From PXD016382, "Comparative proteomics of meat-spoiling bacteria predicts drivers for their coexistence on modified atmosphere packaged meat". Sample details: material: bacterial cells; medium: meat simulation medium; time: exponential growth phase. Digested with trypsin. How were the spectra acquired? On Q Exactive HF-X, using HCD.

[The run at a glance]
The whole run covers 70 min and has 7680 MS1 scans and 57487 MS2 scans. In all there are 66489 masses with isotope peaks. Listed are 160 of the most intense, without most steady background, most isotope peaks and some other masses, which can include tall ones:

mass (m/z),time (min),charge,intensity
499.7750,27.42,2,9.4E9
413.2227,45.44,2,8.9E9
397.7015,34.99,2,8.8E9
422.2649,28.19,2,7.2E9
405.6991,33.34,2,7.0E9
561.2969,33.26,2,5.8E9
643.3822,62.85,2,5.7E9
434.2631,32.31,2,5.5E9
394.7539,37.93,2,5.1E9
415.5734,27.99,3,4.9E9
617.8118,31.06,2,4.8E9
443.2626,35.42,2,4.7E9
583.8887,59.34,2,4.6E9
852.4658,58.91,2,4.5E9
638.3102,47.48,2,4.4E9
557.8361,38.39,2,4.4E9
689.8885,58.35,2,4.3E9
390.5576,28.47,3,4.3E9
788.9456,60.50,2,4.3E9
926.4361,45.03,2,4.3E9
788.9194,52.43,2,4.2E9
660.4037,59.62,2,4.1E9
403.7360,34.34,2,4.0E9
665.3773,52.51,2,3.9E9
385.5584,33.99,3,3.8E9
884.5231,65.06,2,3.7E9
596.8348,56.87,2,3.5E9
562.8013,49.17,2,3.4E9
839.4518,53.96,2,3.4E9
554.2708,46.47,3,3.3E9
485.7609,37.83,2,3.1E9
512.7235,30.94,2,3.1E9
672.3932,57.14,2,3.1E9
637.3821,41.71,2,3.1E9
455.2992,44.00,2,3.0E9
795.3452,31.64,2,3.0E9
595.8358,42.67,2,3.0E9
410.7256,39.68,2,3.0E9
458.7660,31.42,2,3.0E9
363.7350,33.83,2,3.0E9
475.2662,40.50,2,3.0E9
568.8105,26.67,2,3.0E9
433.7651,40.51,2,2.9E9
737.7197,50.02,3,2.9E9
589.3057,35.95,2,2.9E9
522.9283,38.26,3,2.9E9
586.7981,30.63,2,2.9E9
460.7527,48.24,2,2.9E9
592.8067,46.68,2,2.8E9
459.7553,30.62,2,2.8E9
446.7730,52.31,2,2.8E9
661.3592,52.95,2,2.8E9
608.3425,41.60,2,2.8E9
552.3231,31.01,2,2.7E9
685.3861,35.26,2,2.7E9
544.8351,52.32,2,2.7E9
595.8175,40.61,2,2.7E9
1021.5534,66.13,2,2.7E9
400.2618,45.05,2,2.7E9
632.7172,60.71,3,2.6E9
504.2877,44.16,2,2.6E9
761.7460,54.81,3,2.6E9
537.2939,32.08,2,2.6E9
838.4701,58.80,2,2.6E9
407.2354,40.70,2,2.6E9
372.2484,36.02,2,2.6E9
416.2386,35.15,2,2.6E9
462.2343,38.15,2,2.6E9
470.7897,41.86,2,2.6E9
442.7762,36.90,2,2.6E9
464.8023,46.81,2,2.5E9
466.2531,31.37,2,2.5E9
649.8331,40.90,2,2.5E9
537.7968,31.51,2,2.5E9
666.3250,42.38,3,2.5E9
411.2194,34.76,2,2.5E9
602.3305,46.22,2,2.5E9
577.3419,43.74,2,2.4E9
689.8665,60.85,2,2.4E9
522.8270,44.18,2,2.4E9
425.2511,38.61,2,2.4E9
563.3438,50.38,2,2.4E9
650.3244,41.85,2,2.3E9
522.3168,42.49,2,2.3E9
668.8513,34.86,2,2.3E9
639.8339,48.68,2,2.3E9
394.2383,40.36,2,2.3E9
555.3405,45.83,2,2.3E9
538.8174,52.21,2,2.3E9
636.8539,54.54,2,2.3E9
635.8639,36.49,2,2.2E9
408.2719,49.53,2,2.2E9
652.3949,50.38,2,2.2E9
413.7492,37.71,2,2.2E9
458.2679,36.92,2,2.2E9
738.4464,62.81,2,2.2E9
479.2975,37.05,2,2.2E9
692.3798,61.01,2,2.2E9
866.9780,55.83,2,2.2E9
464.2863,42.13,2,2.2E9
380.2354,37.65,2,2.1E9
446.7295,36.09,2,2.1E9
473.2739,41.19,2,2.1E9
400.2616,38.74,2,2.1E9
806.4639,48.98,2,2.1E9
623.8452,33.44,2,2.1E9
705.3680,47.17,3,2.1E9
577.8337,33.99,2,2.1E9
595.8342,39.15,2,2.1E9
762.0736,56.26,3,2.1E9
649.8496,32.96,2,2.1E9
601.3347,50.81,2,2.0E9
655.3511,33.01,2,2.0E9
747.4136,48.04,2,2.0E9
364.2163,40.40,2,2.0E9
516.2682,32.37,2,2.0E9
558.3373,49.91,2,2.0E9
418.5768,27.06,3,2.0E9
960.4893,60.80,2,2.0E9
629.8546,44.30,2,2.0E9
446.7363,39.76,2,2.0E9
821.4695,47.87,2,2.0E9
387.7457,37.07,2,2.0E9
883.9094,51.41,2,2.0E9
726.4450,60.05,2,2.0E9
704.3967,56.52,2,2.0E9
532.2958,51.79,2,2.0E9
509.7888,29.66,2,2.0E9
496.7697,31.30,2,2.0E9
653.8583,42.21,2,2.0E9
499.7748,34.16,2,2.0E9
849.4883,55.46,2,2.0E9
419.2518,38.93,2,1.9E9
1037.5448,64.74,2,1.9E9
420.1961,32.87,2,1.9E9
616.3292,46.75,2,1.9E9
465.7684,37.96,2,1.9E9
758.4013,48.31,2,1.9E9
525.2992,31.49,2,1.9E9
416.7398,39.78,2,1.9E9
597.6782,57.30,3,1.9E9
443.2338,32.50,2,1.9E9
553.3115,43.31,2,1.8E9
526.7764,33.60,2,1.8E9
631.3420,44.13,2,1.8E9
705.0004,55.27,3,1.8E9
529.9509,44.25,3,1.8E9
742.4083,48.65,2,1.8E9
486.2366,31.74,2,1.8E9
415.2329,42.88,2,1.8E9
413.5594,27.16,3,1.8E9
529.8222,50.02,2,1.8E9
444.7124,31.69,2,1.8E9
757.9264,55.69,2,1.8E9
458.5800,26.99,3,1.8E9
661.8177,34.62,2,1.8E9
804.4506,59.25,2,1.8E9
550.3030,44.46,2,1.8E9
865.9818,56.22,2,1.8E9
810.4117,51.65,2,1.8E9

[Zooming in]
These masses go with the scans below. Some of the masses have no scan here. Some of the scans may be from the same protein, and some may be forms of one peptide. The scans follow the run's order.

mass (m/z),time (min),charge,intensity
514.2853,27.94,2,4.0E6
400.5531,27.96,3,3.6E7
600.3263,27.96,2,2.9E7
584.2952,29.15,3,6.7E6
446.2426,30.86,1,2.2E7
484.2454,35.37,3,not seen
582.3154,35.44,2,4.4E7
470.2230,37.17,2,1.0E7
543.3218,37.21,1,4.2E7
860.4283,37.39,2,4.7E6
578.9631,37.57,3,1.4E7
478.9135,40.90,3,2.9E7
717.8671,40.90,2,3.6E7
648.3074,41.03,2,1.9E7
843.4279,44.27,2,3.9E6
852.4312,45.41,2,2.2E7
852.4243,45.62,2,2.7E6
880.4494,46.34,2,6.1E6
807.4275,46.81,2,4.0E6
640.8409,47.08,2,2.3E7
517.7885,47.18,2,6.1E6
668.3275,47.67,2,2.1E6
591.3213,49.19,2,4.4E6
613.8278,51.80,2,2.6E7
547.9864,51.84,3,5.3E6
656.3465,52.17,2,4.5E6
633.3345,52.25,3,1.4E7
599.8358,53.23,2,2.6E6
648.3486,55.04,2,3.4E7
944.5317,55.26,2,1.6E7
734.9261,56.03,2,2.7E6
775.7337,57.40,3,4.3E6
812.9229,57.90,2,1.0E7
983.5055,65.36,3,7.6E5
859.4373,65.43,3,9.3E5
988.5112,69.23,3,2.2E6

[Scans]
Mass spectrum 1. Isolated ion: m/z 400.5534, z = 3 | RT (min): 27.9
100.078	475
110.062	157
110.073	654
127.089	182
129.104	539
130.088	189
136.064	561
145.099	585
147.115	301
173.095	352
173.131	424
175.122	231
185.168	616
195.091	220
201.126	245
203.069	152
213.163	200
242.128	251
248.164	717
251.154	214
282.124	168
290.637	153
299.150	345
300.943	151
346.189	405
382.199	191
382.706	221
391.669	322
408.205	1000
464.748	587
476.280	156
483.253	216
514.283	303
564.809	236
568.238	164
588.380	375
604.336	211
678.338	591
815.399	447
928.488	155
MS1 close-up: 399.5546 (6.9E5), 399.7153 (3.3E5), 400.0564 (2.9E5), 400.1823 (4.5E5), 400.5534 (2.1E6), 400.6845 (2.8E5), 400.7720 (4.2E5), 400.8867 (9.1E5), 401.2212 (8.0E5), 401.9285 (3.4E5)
Fragment annotation: 147.115 = y1 +K | 248.164 = y2 +T | 476.280 = y4 +VE | 678.338 = y6 +SD | 815.399 = y7 +H | 408.205 = y7++ | 928.488 = y8 +L | 464.748 = y8++ | 514.283 = y9++ +V | 564.809 = y10++ +T | 173.095 = b2 +AT | 129.104 = y1-H2O | 130.088 = y1-NH3 | 145.099 = a2 | 173.131 = internal TV-CO | 185.168 = internal VL-CO | 201.126 = internal TV | 203.069 = internal SD | 213.163 = internal VL | 251.154 = internal LH | 110.073 = imm H
Candidate sequences: {"ATVLHSDVETK": "99%"}

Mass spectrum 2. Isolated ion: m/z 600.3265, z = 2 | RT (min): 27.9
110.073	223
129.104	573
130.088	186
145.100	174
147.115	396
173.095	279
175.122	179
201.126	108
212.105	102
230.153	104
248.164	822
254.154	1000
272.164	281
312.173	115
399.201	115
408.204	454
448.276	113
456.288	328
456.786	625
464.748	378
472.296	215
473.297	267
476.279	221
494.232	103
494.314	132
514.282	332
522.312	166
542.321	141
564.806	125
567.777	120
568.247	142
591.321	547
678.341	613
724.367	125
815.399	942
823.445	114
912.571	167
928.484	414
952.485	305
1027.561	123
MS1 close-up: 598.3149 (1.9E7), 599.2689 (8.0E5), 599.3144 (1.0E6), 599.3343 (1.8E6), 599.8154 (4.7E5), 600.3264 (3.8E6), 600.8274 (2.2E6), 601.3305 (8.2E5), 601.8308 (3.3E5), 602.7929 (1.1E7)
The same neutral mass as scan 1, in a different charge state and at about the same time. Recurring here: that scan's y4, y6, y7, y7++, y8, y8++, y9++ and y10++.
Fragment annotation: 147.115 = y1 +K | 248.164 = y2 +T | 476.279 = y4 +VE | 678.341 = y6 +SD | 815.399 = y7 +H | 408.204 = y7++ | 928.484 = y8 +L | 464.748 = y8++ | 1027.561 = y9 +V | 514.282 = y9++ | 564.806 = y10++ +T | 173.095 = b2 +AT | 272.164 = b3 +V | 522.312 = b5 +LH | 724.367 = b7 +SD | 823.445 = b8 +V | 952.485 = b9 +E | 129.104 = y1-H2O | 130.088 = y1-NH3 | 230.153 = y2-H2O | 399.201 = y7-H2O++ | 254.154 = b3-H2O | 145.100 = a2 | 494.314 = a5 | 591.321 = precursor-H2O++ | 201.126 = internal TV | 110.073 = imm H
Candidate sequences: {"ATVLHSDVETK": "99%"}

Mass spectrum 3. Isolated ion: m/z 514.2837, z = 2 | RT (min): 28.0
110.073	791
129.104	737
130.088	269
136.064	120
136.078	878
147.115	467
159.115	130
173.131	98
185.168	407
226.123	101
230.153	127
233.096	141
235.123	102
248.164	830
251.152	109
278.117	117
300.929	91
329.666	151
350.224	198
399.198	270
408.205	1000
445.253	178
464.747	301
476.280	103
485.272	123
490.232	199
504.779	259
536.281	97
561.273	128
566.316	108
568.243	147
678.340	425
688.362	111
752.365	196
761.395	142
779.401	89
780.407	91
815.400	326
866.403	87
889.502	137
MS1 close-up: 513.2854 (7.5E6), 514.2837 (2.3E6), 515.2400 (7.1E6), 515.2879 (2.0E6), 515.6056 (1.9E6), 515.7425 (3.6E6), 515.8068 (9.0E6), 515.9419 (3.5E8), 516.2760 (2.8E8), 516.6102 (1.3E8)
Compared with scan 1, this peptide measures about 172.09 Da lighter. The peaks in common include that scan's y1, y2, y4, y6, y7, y7++ and y8++.
Fragment annotation: 147.115 = y1 +K | 248.164 = y2 +T | 476.280 = y4 +VE | 678.340 = y6 +SD | 815.400 = y7 +H | 408.205 = y7++ | 464.747 = y8++ +L | 350.224 = b3 +VLH | 780.407 = b7 | 129.104 = y1-H2O | 130.088 = y1-NH3 | 230.153 = y2-H2O | 399.198 = y7-H2O++ | 185.168 = a2 | 251.152 = internal LH | 110.073 = imm H
Candidate sequences: {"VLHSDVETK": "99%"}

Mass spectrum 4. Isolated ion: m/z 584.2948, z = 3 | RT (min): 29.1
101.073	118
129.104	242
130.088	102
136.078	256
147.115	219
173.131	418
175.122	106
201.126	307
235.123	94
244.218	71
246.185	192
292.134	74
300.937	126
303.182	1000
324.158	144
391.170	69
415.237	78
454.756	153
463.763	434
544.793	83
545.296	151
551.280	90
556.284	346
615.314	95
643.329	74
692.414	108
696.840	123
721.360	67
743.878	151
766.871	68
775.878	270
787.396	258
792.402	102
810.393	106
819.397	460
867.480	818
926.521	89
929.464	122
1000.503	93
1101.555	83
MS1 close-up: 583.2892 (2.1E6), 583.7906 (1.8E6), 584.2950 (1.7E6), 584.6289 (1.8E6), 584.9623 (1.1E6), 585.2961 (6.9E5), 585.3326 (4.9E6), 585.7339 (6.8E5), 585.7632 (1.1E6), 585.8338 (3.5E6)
Fragment annotation: 147.115 = y1 +K | 246.185 = y2 +V | 721.360 = y6 | 792.402 = y7 +A | 929.464 = y8 +H | 1000.503 = y9 +A | 1101.555 = y10 +T | 551.280 = y10++ | 615.314 = y11++ +Q | 696.840 = y12++ +Y | 775.878 = y14++ +GT | 819.397 = y15++ +S | 201.126 = b2 +IS | 129.104 = y1-H2O | 130.088 = y1-NH3 | 743.878 = y14-CH4SO++ | 766.871 = y14-H2O++ | 787.396 = y15-CH4SO++ | 810.393 = y15-H2O++ | 173.131 = a2 | 101.073 = imm Q | 136.078 = imm Y
Candidate sequences: {"ISGTYQTAHAM(+15.99)AQEVK": "99%"}

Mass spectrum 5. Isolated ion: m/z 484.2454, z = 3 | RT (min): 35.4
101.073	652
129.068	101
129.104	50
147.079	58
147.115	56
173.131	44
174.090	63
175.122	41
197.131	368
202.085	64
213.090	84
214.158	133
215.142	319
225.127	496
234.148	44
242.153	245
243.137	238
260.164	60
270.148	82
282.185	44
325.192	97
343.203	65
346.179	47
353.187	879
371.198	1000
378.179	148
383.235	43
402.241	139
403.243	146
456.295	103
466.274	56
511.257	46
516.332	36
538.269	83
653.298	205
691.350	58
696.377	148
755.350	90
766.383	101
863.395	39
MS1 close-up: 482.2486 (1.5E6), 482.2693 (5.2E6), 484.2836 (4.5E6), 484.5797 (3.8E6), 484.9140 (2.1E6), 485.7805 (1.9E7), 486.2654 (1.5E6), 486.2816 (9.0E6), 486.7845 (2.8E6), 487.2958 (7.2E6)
Fragment annotation: 147.115 = y1 +K | 234.148 = y2 +S | 511.257 = y4 +YN | 755.350 = y6 +PM(+15.99) | 378.179 = y6++ | 696.377 = b6 | 129.104 = y1-H2O | 691.350 = y6-CH4SO | 346.179 = y6-CH4SO++
Candidate sequences: {"RDVLPDPM(+15.99)YNSK": "90%"}

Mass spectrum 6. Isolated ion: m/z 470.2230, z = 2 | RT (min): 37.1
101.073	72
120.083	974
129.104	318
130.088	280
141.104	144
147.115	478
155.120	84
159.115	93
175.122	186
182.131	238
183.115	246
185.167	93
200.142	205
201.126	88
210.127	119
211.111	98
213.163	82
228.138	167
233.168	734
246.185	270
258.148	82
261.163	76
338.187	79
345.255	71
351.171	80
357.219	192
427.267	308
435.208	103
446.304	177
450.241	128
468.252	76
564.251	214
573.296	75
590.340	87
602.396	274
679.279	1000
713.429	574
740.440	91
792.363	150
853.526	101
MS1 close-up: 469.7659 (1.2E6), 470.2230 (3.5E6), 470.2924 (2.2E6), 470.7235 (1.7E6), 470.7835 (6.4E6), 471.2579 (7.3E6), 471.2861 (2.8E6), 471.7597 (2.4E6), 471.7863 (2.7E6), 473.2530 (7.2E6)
Fragment annotation: 175.122 = y1 +R | 435.208 = y3 +ME | 564.251 = y4 +E | 679.279 = y5 +D | 792.363 = y6 +I | 261.163 = b2 +FI | 233.168 = a2 | 120.083 = imm F
Candidate sequences: {"FIDEMER": "99%"}

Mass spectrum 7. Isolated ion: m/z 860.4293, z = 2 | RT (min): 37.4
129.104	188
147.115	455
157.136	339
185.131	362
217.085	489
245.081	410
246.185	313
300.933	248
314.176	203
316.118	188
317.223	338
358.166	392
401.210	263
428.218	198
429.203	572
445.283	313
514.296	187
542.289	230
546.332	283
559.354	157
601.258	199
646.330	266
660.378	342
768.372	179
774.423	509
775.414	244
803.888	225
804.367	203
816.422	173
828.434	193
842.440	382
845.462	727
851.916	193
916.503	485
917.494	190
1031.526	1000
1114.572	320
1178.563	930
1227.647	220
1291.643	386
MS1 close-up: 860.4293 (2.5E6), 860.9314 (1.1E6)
Fragment annotation: 147.115 = y1 +K | 246.185 = y2 +V | 317.223 = y3 +A | 445.283 = y5 +GA | 546.332 = y6 +T | 660.378 = y7 +N | 774.423 = y8 +N | 845.462 = y9 +A | 916.503 = y10 +A | 1031.526 = y11 +D | 1178.563 = y12 +M(+15.99) | 1291.643 = y13 +I | 646.330 = y13++ | 768.372 = y15++ +N(+0.98)E | 803.888 = y16++ +A | 185.131 = b2 +LA | 429.203 = b4 +N(+0.98)E | 542.289 = b5 +I | 129.104 = y1-H2O | 828.434 = y9-NH3 | 1114.572 = y12-CH4SO | 1227.647 = y13-CH4SO | 157.136 = a2 | 401.210 = a4 | 514.296 = a5 | 851.916 = precursor-NH3++ | 217.085 = internal N(+0.98)E-CO | 245.081 = internal N(+0.98)E | 316.118 = internal AN(+0.98)E | 358.166 = internal N(+0.98)EI
Candidate sequences: {"LAN(+0.98)EIM(+15.99)DAANNTGAAVK": "95%"}

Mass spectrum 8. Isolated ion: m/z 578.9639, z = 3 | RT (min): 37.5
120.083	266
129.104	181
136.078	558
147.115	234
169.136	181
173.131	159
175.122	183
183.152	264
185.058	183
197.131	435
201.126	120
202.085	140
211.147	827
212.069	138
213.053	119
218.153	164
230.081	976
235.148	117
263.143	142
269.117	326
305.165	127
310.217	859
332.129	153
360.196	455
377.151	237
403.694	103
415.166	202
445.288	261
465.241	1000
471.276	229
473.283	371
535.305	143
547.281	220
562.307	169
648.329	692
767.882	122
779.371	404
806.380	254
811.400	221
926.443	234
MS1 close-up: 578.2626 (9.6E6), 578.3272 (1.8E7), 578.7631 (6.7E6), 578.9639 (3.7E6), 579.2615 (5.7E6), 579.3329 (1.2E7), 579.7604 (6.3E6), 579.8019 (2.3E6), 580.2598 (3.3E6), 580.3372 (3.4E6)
Relative to scan 4, the neutral mass is about 15.99 Da lighter. The peaks in common include that scan's b2 and y1. Shifted by that mass, divided by the ion's charge: scan 4's y14++ to 767.882, y15++ to 811.400.
Fragment annotation: 147.115 = y1 +K | 767.882 = y14++ | 811.400 = y15++ +S | 201.126 = b2 +IS | 173.131 = a2 | 136.078 = imm Y
Candidate sequences: {"ISGTYQTAHAMAQEVK": "60%", "anything else": "40%"}

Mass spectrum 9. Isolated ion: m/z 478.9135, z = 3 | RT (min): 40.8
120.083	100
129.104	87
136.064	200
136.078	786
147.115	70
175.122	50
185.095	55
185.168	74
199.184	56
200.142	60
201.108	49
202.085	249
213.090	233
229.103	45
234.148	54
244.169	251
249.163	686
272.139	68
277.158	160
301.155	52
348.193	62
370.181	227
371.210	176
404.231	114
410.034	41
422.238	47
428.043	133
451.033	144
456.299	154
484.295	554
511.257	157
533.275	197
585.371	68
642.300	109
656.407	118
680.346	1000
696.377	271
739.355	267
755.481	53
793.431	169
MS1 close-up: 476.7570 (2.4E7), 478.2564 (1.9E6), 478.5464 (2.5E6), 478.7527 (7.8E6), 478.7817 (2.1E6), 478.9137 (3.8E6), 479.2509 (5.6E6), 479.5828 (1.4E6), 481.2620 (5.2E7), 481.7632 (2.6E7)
Compared with scan 5, this peptide measures about 16.00 Da lighter. Recurring here: that scan's b6, y1, y2 and y4. Shifted by that mass, divided by the ion's charge: that scan's y6 to 739.355, y6++ to 370.181.
Fragment annotation: 147.115 = y1 +K | 234.148 = y2 +S | 348.193 = y3 +N | 511.257 = y4 +Y | 642.300 = y5 +M | 739.355 = y6 +P | 370.181 = y6++ | 272.139 = b2 +RD | 371.210 = b3 +V | 484.295 = b4 +L | 696.377 = b6 +PD | 793.431 = b7 +P | 129.104 = y1-H2O | 456.299 = a4 | 136.078 = imm Y
Candidate sequences: {"RDVLPDPMYNSK": "99%"}

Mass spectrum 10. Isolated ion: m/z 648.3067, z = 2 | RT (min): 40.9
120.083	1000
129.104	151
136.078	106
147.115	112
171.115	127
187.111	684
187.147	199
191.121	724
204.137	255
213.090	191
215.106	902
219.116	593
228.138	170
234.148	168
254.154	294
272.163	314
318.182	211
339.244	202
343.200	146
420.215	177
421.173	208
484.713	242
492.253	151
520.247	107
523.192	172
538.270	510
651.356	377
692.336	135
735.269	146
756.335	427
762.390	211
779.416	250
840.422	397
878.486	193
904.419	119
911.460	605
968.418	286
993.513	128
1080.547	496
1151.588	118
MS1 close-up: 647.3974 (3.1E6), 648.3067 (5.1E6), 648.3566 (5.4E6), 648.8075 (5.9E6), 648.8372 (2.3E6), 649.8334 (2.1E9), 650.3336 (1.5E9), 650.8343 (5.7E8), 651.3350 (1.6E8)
Fragment annotation: 147.115 = y1 +K | 234.148 = y2 +S | 756.335 = y6 | 968.418 = y8 +PD | 484.713 = y8++ | 215.106 = b2 +DV | 129.104 = y1-H2O | 692.336 = y6-CH4SO | 904.419 = y8-CH4SO | 187.111 = a2 | 523.192 = internal DPM(+15.99)Y | 136.078 = imm Y
Candidate sequences: {"DVLPDPM(+15.99)YN(+0.98)SK": "95%"}

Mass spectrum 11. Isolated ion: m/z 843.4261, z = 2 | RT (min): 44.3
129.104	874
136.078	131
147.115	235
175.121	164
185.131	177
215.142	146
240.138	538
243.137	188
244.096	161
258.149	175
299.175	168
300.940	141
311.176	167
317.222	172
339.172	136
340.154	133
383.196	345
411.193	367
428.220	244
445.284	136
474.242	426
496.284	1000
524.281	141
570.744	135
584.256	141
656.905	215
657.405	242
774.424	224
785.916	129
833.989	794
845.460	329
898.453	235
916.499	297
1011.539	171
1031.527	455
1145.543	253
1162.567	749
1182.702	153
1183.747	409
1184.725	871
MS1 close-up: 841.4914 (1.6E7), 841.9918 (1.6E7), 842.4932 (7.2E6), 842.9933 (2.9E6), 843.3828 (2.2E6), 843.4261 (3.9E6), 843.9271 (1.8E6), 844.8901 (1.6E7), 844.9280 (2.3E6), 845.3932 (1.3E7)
Fragment annotation: none
Candidate sequences: not identified

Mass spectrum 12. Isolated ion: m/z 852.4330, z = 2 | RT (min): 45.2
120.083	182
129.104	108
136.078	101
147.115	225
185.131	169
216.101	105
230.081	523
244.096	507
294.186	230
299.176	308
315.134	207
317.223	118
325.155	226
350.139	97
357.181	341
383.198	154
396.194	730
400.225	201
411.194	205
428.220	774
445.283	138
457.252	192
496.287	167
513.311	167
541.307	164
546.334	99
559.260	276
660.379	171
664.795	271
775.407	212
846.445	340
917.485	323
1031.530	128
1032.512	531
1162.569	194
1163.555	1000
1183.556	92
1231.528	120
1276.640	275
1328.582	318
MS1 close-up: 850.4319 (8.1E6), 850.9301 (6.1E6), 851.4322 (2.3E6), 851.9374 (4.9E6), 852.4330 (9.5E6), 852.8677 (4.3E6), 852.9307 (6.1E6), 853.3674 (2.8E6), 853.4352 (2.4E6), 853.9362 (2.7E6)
Compared with scan 7, this peptide measures about 15.99 Da lighter. Shared peaks include that scan's b2, y1, y3, y5, y6 and y7.
Fragment annotation: 147.115 = y1 +K | 317.223 = y3 +AV | 445.283 = y5 +GA | 546.334 = y6 +T | 660.379 = y7 +N | 775.407 = y8 +N(+0.98) | 846.445 = y9 +A | 917.485 = y10 +A | 1032.512 = y11 +D | 1163.555 = y12 +M | 1276.640 = y13 +I | 185.131 = b2 +LA | 299.176 = b3 +N | 428.220 = b4 +E | 541.307 = b5 +I | 129.104 = y1-H2O | 411.194 = b4-NH3 | 400.225 = a4 | 513.311 = a5 | 216.101 = internal NT | 230.081 = internal N(+0.98)N | 244.096 = internal NE | 315.134 = internal ANE | 357.181 = internal NEI
Candidate sequences: {"LANEIMDAAN(+0.98)NTGAAVK": "95%"}

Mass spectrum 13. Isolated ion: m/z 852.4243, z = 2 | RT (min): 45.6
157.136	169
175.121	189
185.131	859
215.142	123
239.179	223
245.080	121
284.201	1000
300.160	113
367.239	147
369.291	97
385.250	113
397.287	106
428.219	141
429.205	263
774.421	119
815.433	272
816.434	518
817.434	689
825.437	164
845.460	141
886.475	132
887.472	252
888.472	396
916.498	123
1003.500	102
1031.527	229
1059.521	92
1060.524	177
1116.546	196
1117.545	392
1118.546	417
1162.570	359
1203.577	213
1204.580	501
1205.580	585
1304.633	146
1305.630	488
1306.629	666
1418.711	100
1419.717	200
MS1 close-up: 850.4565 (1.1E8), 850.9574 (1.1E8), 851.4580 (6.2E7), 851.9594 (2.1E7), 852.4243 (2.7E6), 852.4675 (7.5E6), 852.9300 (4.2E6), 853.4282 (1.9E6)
Compared with scan 7, this peptide measures about 16.01 Da lighter. The peaks in common include scan 7's b2, b4, y8, y9, y10 and y11. Moved by the same mass: that scan's y12 to 1162.570.
Fragment annotation: 774.421 = y8 | 845.460 = y9 +A | 916.498 = y10 +A | 1031.527 = y11 +D | 1162.570 = y12 +M | 185.131 = b2 +LA | 300.160 = b3 +N(+0.98) | 429.205 = b4 +E | 157.136 = a2
Candidate sequences: {"LAN(+0.98)EIMDAANNTGAAVK": "99%"}

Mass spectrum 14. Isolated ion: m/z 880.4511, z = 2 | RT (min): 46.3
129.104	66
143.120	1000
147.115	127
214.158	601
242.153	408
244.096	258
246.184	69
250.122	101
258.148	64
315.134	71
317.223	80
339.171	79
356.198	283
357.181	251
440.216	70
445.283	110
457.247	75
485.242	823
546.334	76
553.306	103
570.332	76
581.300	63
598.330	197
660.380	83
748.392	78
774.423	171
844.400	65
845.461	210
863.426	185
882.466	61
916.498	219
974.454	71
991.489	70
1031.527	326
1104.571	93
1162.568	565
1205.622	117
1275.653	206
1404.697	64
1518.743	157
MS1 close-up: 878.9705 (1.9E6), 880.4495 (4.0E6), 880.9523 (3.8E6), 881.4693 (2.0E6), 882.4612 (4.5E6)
Relative to scan 12, the neutral mass is about 56.04 Da heavier. The peaks in common include that scan's y1, y3, y5, y6 and y7.
Fragment annotation: 147.115 = y1 +K | 246.184 = y2 +V | 317.223 = y3 +A | 445.283 = y5 +GA | 546.334 = y6 +T | 660.380 = y7 +N | 774.423 = y8 +N | 845.461 = y9 +A | 916.498 = y10 +A | 1031.527 = y11 +D | 1162.568 = y12 +M | 1275.653 = y13 +I | 1404.697 = y14 +E | 1518.743 = y15 +N | 242.153 = b2 +(+57.02)-LA | 356.198 = b3 +N | 485.242 = b4 +E | 598.330 = b5 +I | 844.400 = b7 +MD | 129.104 = y1-H2O | 339.171 = b3-NH3 | 581.300 = b5-NH3 | 143.120 = a1 | 214.158 = a2 | 457.247 = a4 | 570.332 = a5 | 244.096 = internal NE | 315.134 = internal ANE | 357.181 = internal NEI
Candidate sequences: {"(+57.02)-LANEIMDAANNTGAAVK": "60%", "anything else": "40%"}

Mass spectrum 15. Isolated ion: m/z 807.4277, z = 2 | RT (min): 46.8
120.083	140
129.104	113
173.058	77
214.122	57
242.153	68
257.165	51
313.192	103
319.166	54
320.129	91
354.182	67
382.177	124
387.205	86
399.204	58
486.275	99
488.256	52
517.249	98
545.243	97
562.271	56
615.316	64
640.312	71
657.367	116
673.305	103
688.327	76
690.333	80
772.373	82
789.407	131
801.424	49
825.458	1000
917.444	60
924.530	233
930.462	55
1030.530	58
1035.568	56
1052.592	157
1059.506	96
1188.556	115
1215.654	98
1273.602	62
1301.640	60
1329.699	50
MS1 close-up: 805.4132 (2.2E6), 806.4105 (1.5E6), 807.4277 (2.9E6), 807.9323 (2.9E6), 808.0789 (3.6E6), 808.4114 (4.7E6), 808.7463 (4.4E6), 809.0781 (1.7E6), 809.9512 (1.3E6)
Fragment annotation: 387.205 = y3 +RPD | 486.275 = y4 +V | 615.316 = y5 +E | 825.458 = y7 +PI | 924.530 = y8 +V | 1052.592 = y9 +Q | 1215.654 = y10 +Y | 1329.699 = y11 +N | 214.122 = b3 +VGG | 399.204 = b5 +AN | 562.271 = b6 +Y | 690.333 = b7 +Q | 789.407 = b8 +V | 1035.568 = y9-NH3 | 382.177 = b5-NH3 | 545.243 = b6-NH3 | 673.305 = b7-NH3 | 772.373 = b8-NH3 | 129.104 = a2 | 488.256 = internal YQVP
Candidate sequences: {"VGGANYQVPIEVRPD": "99%"}

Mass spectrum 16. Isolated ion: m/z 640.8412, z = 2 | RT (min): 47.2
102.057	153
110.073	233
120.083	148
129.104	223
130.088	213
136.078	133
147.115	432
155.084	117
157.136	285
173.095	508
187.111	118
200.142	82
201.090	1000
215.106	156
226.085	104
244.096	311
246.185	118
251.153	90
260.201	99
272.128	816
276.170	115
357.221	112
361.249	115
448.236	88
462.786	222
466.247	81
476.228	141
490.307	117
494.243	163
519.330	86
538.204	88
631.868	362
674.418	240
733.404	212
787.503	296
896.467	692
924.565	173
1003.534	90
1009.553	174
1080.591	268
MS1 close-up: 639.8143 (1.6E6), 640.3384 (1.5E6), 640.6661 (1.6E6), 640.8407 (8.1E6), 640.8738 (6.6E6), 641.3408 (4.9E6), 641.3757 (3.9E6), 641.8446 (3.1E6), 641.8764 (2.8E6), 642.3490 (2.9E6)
Fragment annotation: 147.115 = y1 +K | 246.185 = y2 +V | 733.404 = y6 | 896.467 = y7 +Y | 1009.553 = y8 +I | 1080.591 = y9 +A | 201.090 = b2 +AE | 272.128 = b3 +A | 129.104 = y1-H2O | 130.088 = y1-NH3 | 173.095 = a2 | 538.204 = internal YNEM | 102.057 = imm E | 136.078 = imm Y
Candidate sequences: {"AEAIYNEMIVK": "99%"}
Further peaks fit a co-eluting peptide: ENLHLALETLK/2 at m/z 640.87, with 244.096 = b2 | 260.201 = y2 | 361.249 = y3 | 494.243 = b4 | 674.418 = y6 | 787.503 = y7 | 924.565 = y8

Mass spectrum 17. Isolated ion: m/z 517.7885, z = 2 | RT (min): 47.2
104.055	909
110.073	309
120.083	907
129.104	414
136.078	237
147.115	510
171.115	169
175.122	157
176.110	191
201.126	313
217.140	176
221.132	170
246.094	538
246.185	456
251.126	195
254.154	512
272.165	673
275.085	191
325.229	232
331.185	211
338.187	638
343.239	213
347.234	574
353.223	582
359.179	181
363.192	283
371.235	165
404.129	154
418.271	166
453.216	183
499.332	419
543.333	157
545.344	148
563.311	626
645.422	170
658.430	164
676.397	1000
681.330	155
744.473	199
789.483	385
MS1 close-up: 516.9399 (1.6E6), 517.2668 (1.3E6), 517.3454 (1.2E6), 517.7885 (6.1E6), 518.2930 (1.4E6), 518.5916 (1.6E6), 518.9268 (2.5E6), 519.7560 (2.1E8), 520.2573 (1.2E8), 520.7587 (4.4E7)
Fragment annotation: 147.115 = y1 +K | 363.192 = y3 +SE | 563.311 = y5 +SL | 676.397 = y6 +I | 789.483 = y7 +I | 246.094 = b3 +GGM | 359.179 = b4 +I | 129.104 = y1-H2O | 331.185 = a4 | 104.055 = imm M
Candidate sequences: {"GGMIISLSEK": "99%"}

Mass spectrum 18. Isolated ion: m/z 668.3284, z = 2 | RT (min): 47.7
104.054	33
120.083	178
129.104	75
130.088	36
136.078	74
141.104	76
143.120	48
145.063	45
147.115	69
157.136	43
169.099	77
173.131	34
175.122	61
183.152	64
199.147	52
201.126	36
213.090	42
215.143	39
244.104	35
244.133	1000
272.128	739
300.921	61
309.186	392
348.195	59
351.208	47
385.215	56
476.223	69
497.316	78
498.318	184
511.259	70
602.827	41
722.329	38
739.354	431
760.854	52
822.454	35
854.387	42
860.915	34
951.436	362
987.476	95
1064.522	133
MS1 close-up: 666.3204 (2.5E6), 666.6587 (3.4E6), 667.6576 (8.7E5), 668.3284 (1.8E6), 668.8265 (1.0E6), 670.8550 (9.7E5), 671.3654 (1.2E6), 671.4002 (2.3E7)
Relative to scan 9, the neutral mass is about 99.08 Da lighter. The peaks in common include that scan's y1, y3, y4 and y6. Moved by the same mass: that scan's b3 to 272.128 (b2 here), b4 to 385.215 (b3 here).
Fragment annotation: 147.115 = y1 +K | 348.195 = y3 +NS | 511.259 = y4 +Y | 739.354 = y6 +PM | 854.387 = y7 +D | 951.436 = y8 +P | 476.223 = y8++ | 1064.522 = y9 +L | 272.128 = b2 +(+57.02)-DV | 385.215 = b3 +L | 129.104 = y1-H2O | 130.088 = y1-NH3 | 722.329 = y6-NH3 | 145.063 = a1 | 244.133 = a2 | 213.090 = internal PD | 104.054 = imm M | 136.078 = imm Y
Candidate sequences: {"(+57.02)-DVLPDPMYNSK": "70%", "anything else": "30%"}

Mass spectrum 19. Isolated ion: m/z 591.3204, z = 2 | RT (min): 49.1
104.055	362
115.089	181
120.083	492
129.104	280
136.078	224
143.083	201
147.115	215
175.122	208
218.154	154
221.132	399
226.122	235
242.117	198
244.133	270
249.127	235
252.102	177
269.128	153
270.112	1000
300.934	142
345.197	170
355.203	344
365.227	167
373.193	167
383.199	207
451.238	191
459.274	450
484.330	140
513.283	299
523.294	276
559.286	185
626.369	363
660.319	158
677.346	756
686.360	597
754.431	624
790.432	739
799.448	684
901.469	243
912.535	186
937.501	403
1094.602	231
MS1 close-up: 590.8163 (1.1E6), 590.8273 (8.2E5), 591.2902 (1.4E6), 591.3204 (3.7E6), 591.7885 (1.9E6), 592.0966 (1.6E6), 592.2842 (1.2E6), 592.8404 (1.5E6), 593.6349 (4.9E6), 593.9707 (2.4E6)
Fragment annotation: 147.115 = y1 +K | 218.154 = y2 +A | 365.227 = y3 +F | 523.294 = y5 +SA | 686.360 = y6 +Y | 799.448 = y7 +L | 912.535 = y8 +I | 1094.602 = y10 +Q(-17.03)A | 270.112 = b3 +SQ(-17.03)A | 383.199 = b4 +I | 129.104 = y1-H2O | 252.102 = b3-H2O | 242.117 = a3 | 355.203 = a4 | 120.083 = imm F | 136.078 = imm Y
Candidate sequences: {"SQ(-17.03)AILYSAFAK": "70%", "anything else": "30%"}

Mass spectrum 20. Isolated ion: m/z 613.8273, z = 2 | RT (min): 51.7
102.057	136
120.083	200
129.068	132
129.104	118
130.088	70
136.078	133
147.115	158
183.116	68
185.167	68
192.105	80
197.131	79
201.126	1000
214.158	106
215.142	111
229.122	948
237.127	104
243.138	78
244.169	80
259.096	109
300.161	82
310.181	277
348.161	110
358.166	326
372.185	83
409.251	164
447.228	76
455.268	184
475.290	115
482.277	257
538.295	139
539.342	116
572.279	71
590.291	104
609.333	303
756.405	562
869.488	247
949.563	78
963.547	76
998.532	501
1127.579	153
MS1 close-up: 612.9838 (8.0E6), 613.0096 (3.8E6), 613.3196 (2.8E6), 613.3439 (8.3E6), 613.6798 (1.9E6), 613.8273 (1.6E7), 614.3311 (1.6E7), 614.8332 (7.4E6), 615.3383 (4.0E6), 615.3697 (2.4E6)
Fragment annotation: 147.115 = y1 +K | 310.181 = y2 +Y | 409.251 = y3 +V | 538.295 = y4 +E | 609.333 = y5 +A | 756.405 = y6 +F | 869.488 = y7 +L | 998.532 = y8 +E | 1127.579 = y9 +E | 229.122 = b2 +VE | 358.166 = b3 +E | 129.104 = y1-H2O | 130.088 = y1-NH3 | 201.126 = a2 | 215.142 = internal EL-CO | 243.138 = internal EL | 259.096 = internal EE | 300.161 = internal AEV | 348.161 = internal FAE | 372.185 = internal EEL | 447.228 = internal FAEV | 102.057 = imm E | 120.083 = imm F | 136.078 = imm Y
Candidate sequences: {"VEELFAEVYK": "99%"}

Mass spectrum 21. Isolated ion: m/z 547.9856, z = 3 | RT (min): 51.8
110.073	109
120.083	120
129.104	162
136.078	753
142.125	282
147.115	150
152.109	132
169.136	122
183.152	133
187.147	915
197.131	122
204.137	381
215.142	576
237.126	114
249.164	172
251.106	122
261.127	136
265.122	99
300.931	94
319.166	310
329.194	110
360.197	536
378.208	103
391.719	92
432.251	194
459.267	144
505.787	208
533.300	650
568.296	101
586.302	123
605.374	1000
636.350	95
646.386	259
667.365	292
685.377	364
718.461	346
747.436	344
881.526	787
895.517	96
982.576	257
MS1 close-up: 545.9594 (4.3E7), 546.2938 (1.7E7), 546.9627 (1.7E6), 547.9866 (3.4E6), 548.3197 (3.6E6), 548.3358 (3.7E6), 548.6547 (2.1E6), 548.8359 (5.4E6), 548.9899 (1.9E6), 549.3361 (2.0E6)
Fragment annotation: 147.115 = y1 +K | 204.137 = y2 +G | 319.166 = y3 +D | 432.251 = y4 +I | 533.300 = y5 +T | 646.386 = y6 +I | 747.436 = y7 +T | 586.302 = b5 | 685.377 = b6 +V | 391.719 = b7++ +P | 895.517 = b8 +L | 129.104 = y1-H2O | 568.296 = b5-H2O | 667.365 = b6-H2O | 110.073 = imm H | 136.078 = imm Y
Candidate sequences: {"YAIHTVPLTITIDGK": "99%"}

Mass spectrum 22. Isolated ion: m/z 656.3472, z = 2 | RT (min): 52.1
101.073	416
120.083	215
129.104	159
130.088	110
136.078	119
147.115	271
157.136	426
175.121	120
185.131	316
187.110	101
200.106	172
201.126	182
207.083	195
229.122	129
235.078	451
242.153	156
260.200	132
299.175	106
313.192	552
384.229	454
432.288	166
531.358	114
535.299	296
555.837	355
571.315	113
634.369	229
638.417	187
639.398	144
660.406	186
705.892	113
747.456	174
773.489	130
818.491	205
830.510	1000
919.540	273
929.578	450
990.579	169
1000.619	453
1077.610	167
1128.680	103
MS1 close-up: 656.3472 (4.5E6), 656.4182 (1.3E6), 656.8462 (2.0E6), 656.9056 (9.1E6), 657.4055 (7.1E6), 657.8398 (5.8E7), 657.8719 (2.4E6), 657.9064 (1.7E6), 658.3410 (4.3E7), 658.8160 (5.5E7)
Fragment annotation: 147.115 = y1 +K | 260.200 = y2 +L | 535.299 = y5 +GSM | 634.369 = y6 +V | 747.456 = y7 +L | 818.491 = y8 +A | 919.540 = y9 +T | 990.579 = y10 +A | 1077.610 = y11 +S | 235.078 = b2 +M(+15.99)S | 129.104 = y1-H2O | 130.088 = y1-NH3 | 207.083 = a2
Candidate sequences: {"M(+15.99)SSATALVGSMLK": "99%"}
Further peaks fit a co-eluting peptide: ALQAVGLEVTAIK/2 at m/z 656.91, with 185.131 = b2 | 313.192 = b3 | 384.229 = b4 | 432.288 = y4 | 531.358 = y5 | 660.406 = y6 | 773.489 = y7 | 830.510 = y8 | 929.578 = y9 | 1000.619 = y10 | 1128.680 = y11

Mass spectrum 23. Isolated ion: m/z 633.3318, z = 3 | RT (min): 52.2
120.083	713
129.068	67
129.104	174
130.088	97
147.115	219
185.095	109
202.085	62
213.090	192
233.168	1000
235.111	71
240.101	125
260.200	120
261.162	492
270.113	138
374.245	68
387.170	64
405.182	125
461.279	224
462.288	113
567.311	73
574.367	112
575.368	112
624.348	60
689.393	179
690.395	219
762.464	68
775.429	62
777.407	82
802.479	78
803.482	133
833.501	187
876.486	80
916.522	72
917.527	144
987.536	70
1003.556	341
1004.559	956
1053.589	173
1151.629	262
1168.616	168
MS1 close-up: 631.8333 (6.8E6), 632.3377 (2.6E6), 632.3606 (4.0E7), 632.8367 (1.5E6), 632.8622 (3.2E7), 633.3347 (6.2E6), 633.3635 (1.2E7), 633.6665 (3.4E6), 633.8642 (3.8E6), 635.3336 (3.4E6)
Fragment annotation: 147.115 = y1 +K | 260.200 = y2 +L | 130.088 = y1-NH3 | 690.395 = y11-NH3++ | 240.101 = b2-H2O | 120.083 = imm F
Candidate sequences: {"EQEDLTNKEFYQLLK": "60%", "anything else": "40%"}

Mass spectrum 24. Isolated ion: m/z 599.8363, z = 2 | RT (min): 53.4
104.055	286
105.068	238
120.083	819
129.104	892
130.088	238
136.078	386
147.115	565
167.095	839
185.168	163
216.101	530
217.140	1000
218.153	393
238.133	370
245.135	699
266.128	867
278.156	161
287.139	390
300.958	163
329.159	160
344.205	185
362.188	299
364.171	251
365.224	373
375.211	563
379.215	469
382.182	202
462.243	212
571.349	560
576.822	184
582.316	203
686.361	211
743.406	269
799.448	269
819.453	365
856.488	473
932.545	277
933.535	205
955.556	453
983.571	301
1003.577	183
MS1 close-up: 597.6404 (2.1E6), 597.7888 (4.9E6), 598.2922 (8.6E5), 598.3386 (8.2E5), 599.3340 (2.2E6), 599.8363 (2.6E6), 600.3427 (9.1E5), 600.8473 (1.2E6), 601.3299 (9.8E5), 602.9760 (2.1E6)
Fragment annotation: 147.115 = y1 +K | 218.153 = y2 +A | 365.224 = y3 +F | 686.361 = y6 +YSA | 799.448 = y7 +L | 983.571 = y9 +AI | 216.101 = b2 +SQ | 287.139 = b3 +A | 129.104 = y1-H2O | 130.088 = y1-NH3 | 120.083 = imm F | 136.078 = imm Y
Candidate sequences: {"SQAILYSAFAK": "99%"}

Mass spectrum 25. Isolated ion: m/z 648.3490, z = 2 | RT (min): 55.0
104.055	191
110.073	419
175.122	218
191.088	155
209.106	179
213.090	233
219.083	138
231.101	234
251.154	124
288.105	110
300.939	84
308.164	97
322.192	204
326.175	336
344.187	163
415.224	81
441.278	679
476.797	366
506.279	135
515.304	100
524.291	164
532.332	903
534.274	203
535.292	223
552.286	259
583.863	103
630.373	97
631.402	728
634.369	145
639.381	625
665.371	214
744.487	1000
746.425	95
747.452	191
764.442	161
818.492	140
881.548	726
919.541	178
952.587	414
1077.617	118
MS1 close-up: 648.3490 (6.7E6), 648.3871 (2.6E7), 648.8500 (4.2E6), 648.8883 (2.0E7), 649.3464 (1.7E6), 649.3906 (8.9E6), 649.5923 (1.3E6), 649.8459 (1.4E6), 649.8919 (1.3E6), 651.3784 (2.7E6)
Against scan 22, the neutral mass is about 16.00 Da lighter. The peaks in common include that scan's y6, y7, y8, y9 and y11. Shifted by that mass: scan 22's b2 to 219.083.
Fragment annotation: 634.369 = y6 | 747.452 = y7 +L | 818.492 = y8 +A | 919.541 = y9 +T | 1077.617 = y11 +SA | 219.083 = b2 +MS | 288.105 = b3-H2O | 191.088 = a2 | 104.055 = imm M
Candidate sequences: {"MSSATALVGSMLK": "90%"}
Further peaks fit a co-eluting peptide: ETIAHLVPLFR/2 at m/z 648.39, with 175.122 = y1 | 231.101 = b2 | 322.192 = y2 | 344.187 = b3 | 415.224 = b4 | 532.332 = y4 | 552.286 = b5 | 631.402 = y5 | 665.371 = b6 | 744.487 = y6 | 764.442 = b7 | 881.548 = y7 | 952.587 = y8

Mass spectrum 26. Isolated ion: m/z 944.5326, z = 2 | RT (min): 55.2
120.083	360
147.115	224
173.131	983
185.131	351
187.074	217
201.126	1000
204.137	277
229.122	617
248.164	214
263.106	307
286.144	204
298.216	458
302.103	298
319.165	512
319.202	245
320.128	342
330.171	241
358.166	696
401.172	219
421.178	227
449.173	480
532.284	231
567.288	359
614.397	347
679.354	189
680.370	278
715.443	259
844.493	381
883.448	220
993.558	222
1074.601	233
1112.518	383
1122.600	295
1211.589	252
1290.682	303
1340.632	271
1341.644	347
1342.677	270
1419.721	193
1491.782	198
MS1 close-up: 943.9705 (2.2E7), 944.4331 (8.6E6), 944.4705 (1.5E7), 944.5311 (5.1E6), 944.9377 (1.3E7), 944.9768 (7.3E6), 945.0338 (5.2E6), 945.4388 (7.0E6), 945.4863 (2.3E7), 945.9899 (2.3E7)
Fragment annotation: 147.115 = y1 +K | 1491.782 = y14 | 185.131 = b2 +IA | 298.216 = b3 +L
Candidate sequences: {"IALVSDTTATLDQAVIEK": "60%", "anything else": "40%"}

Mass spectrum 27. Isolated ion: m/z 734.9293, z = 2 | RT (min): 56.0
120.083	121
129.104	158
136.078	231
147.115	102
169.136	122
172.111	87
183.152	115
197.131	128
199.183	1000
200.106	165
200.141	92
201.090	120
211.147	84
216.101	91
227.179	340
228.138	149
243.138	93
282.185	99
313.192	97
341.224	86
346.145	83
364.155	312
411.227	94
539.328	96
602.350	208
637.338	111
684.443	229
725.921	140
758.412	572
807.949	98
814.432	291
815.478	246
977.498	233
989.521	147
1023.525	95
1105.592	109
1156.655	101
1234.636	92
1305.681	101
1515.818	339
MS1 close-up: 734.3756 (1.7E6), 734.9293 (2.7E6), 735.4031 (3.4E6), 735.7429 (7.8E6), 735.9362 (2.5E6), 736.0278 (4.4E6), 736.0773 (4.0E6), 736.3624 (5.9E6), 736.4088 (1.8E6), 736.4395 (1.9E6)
Fragment annotation: 147.115 = y1 +K | 684.443 = y6 | 815.478 = y7 +M | 1156.655 = y10 +NNI | 200.106 = b2 +QA | 313.192 = b3 +I | 129.104 = y1-H2O | 637.338 = b6-NH3 | 172.111 = a2 | 725.921 = precursor-H2O++
Candidate sequences: {"QAINNIMPVLEVK": "80%", "anything else": "20%"}

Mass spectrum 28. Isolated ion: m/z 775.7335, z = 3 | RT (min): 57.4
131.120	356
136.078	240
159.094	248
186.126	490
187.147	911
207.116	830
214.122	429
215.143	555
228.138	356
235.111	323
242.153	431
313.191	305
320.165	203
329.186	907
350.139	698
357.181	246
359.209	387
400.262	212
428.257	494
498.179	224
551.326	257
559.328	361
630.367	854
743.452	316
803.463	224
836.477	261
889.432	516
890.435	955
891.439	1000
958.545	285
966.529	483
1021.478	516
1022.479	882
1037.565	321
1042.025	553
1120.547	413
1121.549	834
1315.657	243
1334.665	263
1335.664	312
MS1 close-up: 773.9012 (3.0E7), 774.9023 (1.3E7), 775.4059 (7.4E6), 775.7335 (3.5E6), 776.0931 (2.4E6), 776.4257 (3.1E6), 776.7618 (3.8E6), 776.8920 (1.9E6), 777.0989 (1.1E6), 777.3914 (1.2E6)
Fragment annotation: 551.326 = y4 | 836.477 = y6 +WV | 1042.025 = y16++ | 242.153 = b2 +LQ | 357.181 = b3 +D | 329.186 = a3 | 136.078 = imm Y | 159.094 = imm W
Candidate sequences: {"LQDLEQERDDFVWVYQLK with an M+1 precursor": "60%", "anything else": "40%"}

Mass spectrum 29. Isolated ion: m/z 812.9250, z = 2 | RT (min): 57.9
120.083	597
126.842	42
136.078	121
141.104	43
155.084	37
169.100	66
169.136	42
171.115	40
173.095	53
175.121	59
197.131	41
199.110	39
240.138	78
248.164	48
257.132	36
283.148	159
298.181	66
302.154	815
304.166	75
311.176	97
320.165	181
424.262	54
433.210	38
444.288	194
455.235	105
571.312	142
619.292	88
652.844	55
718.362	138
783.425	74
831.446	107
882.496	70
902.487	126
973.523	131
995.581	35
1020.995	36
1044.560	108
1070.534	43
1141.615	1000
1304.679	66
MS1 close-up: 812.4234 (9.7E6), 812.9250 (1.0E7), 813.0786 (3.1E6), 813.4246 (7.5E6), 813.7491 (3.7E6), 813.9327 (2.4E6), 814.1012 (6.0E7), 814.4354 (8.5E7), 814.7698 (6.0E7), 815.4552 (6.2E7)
Fragment annotation: 175.121 = y1 +R | 304.166 = y2 +E | 433.210 = y3 +E | 619.292 = y4 +W | 718.362 = y5 +V | 831.446 = y6 +I | 902.487 = y7 +A | 973.523 = y8 +A | 1044.560 = y9 +A | 1141.615 = y10 +P | 571.312 = y10++ | 1304.679 = y11 +Y | 652.844 = y11++ | 173.095 = b2 +AT | 320.165 = b3 +F | 155.084 = b2-H2O | 302.154 = b3-H2O | 141.104 = internal PA-CO | 169.100 = internal PA | 240.138 = internal PAA | 311.176 = internal PAAA | 424.262 = internal PAAAI | 120.083 = imm F | 136.078 = imm Y
Candidate sequences: {"ATFYPAAAIVWEER with an M+1 precursor": "99%"}

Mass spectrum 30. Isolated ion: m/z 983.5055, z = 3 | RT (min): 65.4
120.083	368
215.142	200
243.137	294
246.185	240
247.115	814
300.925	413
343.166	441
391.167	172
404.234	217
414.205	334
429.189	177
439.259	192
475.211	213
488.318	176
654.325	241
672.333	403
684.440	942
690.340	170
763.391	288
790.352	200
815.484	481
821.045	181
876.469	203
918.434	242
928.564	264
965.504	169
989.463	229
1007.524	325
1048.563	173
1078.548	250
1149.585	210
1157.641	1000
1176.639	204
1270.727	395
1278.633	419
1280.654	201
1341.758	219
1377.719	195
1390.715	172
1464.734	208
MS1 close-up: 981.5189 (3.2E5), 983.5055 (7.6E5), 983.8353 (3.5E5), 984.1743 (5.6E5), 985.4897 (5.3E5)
Fragment annotation: 246.185 = y2 +VK | 488.318 = y4 +LE | 684.440 = y6 +PV | 815.484 = y7 +M | 928.564 = y8 +I | 1157.641 = y10 +NN(+0.98) | 1270.727 = y11 +I | 1341.758 = y12 +A | 243.137 = b2 +IE | 690.340 = b7 | 672.333 = b7-H2O | 215.142 = a2 | 343.166 = internal INN(+0.98) | 391.167 = internal FDQ | 414.205 = internal AINN(+0.98) | 429.189 = internal PAME | 439.259 = internal PVLE | 120.083 = imm F
Candidate sequences: {"IESTTGTPAMEVFDQAINN(+0.98)IMPVLEVK": "45%", "IESTTGTPAMEVFDQAIN(+0.98)NIMPVLEVK": "40%"}

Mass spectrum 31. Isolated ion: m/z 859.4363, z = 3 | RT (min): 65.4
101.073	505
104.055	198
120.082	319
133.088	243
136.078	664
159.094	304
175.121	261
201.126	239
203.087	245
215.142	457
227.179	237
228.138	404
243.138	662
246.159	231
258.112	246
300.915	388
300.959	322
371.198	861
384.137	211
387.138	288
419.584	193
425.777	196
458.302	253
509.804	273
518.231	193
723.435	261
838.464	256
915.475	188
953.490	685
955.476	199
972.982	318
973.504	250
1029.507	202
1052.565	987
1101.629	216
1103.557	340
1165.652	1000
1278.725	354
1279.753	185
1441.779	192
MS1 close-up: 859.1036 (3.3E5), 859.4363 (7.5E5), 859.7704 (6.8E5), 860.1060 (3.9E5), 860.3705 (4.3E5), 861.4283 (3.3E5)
Fragment annotation: 175.121 = y1 +R | 246.159 = y2 +A | 723.435 = y6 | 838.464 = y7 +D | 953.490 = y8 +D | 1052.565 = y9 +V | 1165.652 = y10 +I | 1278.725 = y11 +I | 1441.779 = y12 +Y | 915.475 = y16++ | 972.982 = y17++ +D | 243.138 = b2 +IE | 371.198 = b3 +Q | 518.231 = b4 +M(+15.99) | 215.142 = a2 | 203.087 = internal AM | 227.179 = internal II | 228.138 = internal LN | 258.112 = internal EQ | 101.073 = imm Q | 104.055 = imm M | 136.078 = imm Y
Candidate sequences: {"IEQM(+15.99)IDAMDAYIIVDDLNHLAR with an M+1 precursor": "99%"}

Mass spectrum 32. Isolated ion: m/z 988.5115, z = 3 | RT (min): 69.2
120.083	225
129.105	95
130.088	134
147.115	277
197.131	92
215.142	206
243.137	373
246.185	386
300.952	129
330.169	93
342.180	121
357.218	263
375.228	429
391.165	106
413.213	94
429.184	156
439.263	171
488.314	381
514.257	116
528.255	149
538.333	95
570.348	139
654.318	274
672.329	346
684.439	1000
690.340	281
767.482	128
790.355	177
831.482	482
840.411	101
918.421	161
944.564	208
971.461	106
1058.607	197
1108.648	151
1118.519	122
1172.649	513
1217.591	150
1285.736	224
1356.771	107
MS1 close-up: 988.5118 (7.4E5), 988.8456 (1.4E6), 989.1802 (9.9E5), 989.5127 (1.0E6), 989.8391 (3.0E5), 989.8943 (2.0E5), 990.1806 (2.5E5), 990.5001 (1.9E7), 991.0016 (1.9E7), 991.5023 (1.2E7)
Fragment annotation: 147.115 = y1 +K | 246.185 = y2 +V | 375.228 = y3 +E | 488.314 = y4 +L | 684.439 = y6 +PV | 831.482 = y7 +M(+15.99) | 944.564 = y8 +I | 1058.607 = y9 +N | 1172.649 = y10 +N | 1285.736 = y11 +I | 1356.771 = y12 +A | 243.137 = b2 +IE | 330.169 = b3 +S | 690.340 = b7 | 1118.519 = b11 | 1217.591 = b12 +V | 129.105 = y1-H2O | 130.088 = y1-NH3 | 357.218 = y3-H2O | 767.482 = y7-CH4SO | 1108.648 = y10-CH4SO | 413.213 = b4-H2O | 514.257 = b5-H2O | 672.329 = b7-H2O | 971.461 = b10-H2O | 215.142 = a2 | 197.131 = internal PV | 342.180 = internal INN | 391.165 = internal FDQ | 429.184 = internal PAME | 439.263 = internal PVLE | 528.255 = internal PAMEV | 538.333 = internal PVLEV | 120.083 = imm F
Candidate sequences: {"IESTTGTPAMEVFDQAINNIM(+15.99)PVLEVK": "99%"}

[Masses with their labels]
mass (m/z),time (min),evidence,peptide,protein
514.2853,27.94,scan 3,VLHSDVETK,DegV family protein (A0A1D2KJE1)
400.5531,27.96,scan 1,ATVLHSDVETK,DegV family protein (A0A1D2KJE1)
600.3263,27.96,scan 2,ATVLHSDVETK,DegV family protein (A0A1D2KJE1)
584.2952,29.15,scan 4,ISGTYQTAHAM(+15.99)AQEVK,DegV family protein (A0A1D2KJE1)
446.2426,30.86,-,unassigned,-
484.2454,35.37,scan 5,RDVLPDPM(+15.99)YNSK,rpsG
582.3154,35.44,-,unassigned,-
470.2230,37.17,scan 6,FIDEMER,DNA repair exonuclease (A0A291BW37)
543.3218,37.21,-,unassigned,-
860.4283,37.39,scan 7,LAN(+0.98)EIM(+15.99)DAANNTGAAVK,rpsG
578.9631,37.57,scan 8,ISGTYQTAHAMAQEVK (uncertain),"DegV family protein (A0A1D2KJE1), if the peptide is right"
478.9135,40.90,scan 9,RDVLPDPMYNSK,rpsG
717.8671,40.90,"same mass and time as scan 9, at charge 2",RDVLPDPMYNSK,rpsG
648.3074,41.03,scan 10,DVLPDPM(+15.99)YN(+0.98)SK,rpsG
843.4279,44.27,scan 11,unassigned,-
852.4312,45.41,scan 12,LANEIMDAAN(+0.98)NTGAAVK,rpsG
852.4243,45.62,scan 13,LAN(+0.98)EIMDAANNTGAAVK,rpsG
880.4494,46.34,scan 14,(+57.02)-LANEIMDAANNTGAAVK (uncertain),"rpsG, if the peptide is right"
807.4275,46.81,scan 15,VGGANYQVPIEVRPD,rpsG
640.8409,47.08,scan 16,AEAIYNEMIVK,DegV family protein (A0A1D2KJE1)
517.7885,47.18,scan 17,GGMIISLSEK,DNA repair exonuclease (A0A291BW37)
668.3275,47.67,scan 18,(+57.02)-DVLPDPMYNSK (uncertain),"rpsG, if the peptide is right"
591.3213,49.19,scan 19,SQ(-17.03)AILYSAFAK (uncertain),"rpsG, if the peptide is right"
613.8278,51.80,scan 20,VEELFAEVYK,DegV family protein (A0A1D2KJE1)
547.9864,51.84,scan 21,YAIHTVPLTITIDGK,DegV family protein (A0A1D2KJE1)
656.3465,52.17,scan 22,M(+15.99)SSATALVGSMLK,DegV family protein (A0A1D2KJE1)
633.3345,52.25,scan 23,EQEDLTNKEFYQLLK (uncertain),"DegV family protein (A0A1D2KJE1), if the peptide is right"
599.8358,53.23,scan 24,SQAILYSAFAK,rpsG
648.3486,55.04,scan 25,MSSATALVGSMLK,DegV family protein (A0A1D2KJE1)
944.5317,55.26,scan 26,IALVSDTTATLDQAVIEK (uncertain),"DegV family protein (A0A1D2KJE1), if the peptide is right"
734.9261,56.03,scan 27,QAINNIMPVLEVK (uncertain),"rpsG, if the peptide is right"
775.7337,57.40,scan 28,LQDLEQERDDFVWVYQLK with an M+1 precursor (uncertain),"DNA repair exonuclease (A0A291BW37), if the peptide is right"
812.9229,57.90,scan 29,ATFYPAAAIVWEER with an M+1 precursor,DNA repair exonuclease (A0A291BW37)
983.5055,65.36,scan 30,IESTTGTPAMEVFDQAINN(+0.98)IMPVLEVK (site uncertain),rpsG
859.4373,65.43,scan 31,IEQM(+15.99)IDAMDAYIIVDDLNHLAR with an M+1 precursor,DegV family protein (A0A1D2KJE1)
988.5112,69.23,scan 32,IESTTGTPAMEVFDQAINNIM(+15.99)PVLEVK,rpsG

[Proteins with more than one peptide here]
- Scans 1, 2, 3, 4, 16, 20, 21, 22, 25 and 31: 8 peptides of DegV family protein (CNY62_07040, A0A1D2KJE1). These scans cover residues 21-35, 92-107, 147-168, 172-184, 212-221 and 228-249 of its 280 residues. Scans 8, 23 and 26 may belong here too.
- Scans 5, 7, 9, 10, 12, 13, 15, 24, 30 and 32: 6 peptides of Small ribosomal subunit protein uS7 (rpsG, A0A1D2LJ94). These scans cover residues 10-21, 39-76, 80-94 and 120-136 of its 156 residues. Scans 14, 18, 19 and 27 may belong here too.
- Scans 6, 17 and 29: 3 peptides of DNA repair exonuclease (CNY62_03335, A0A291BW37). These scans cover residues 75-81, 227-236 and 240-253 of its 413 residues. Scan 28 may belong here too.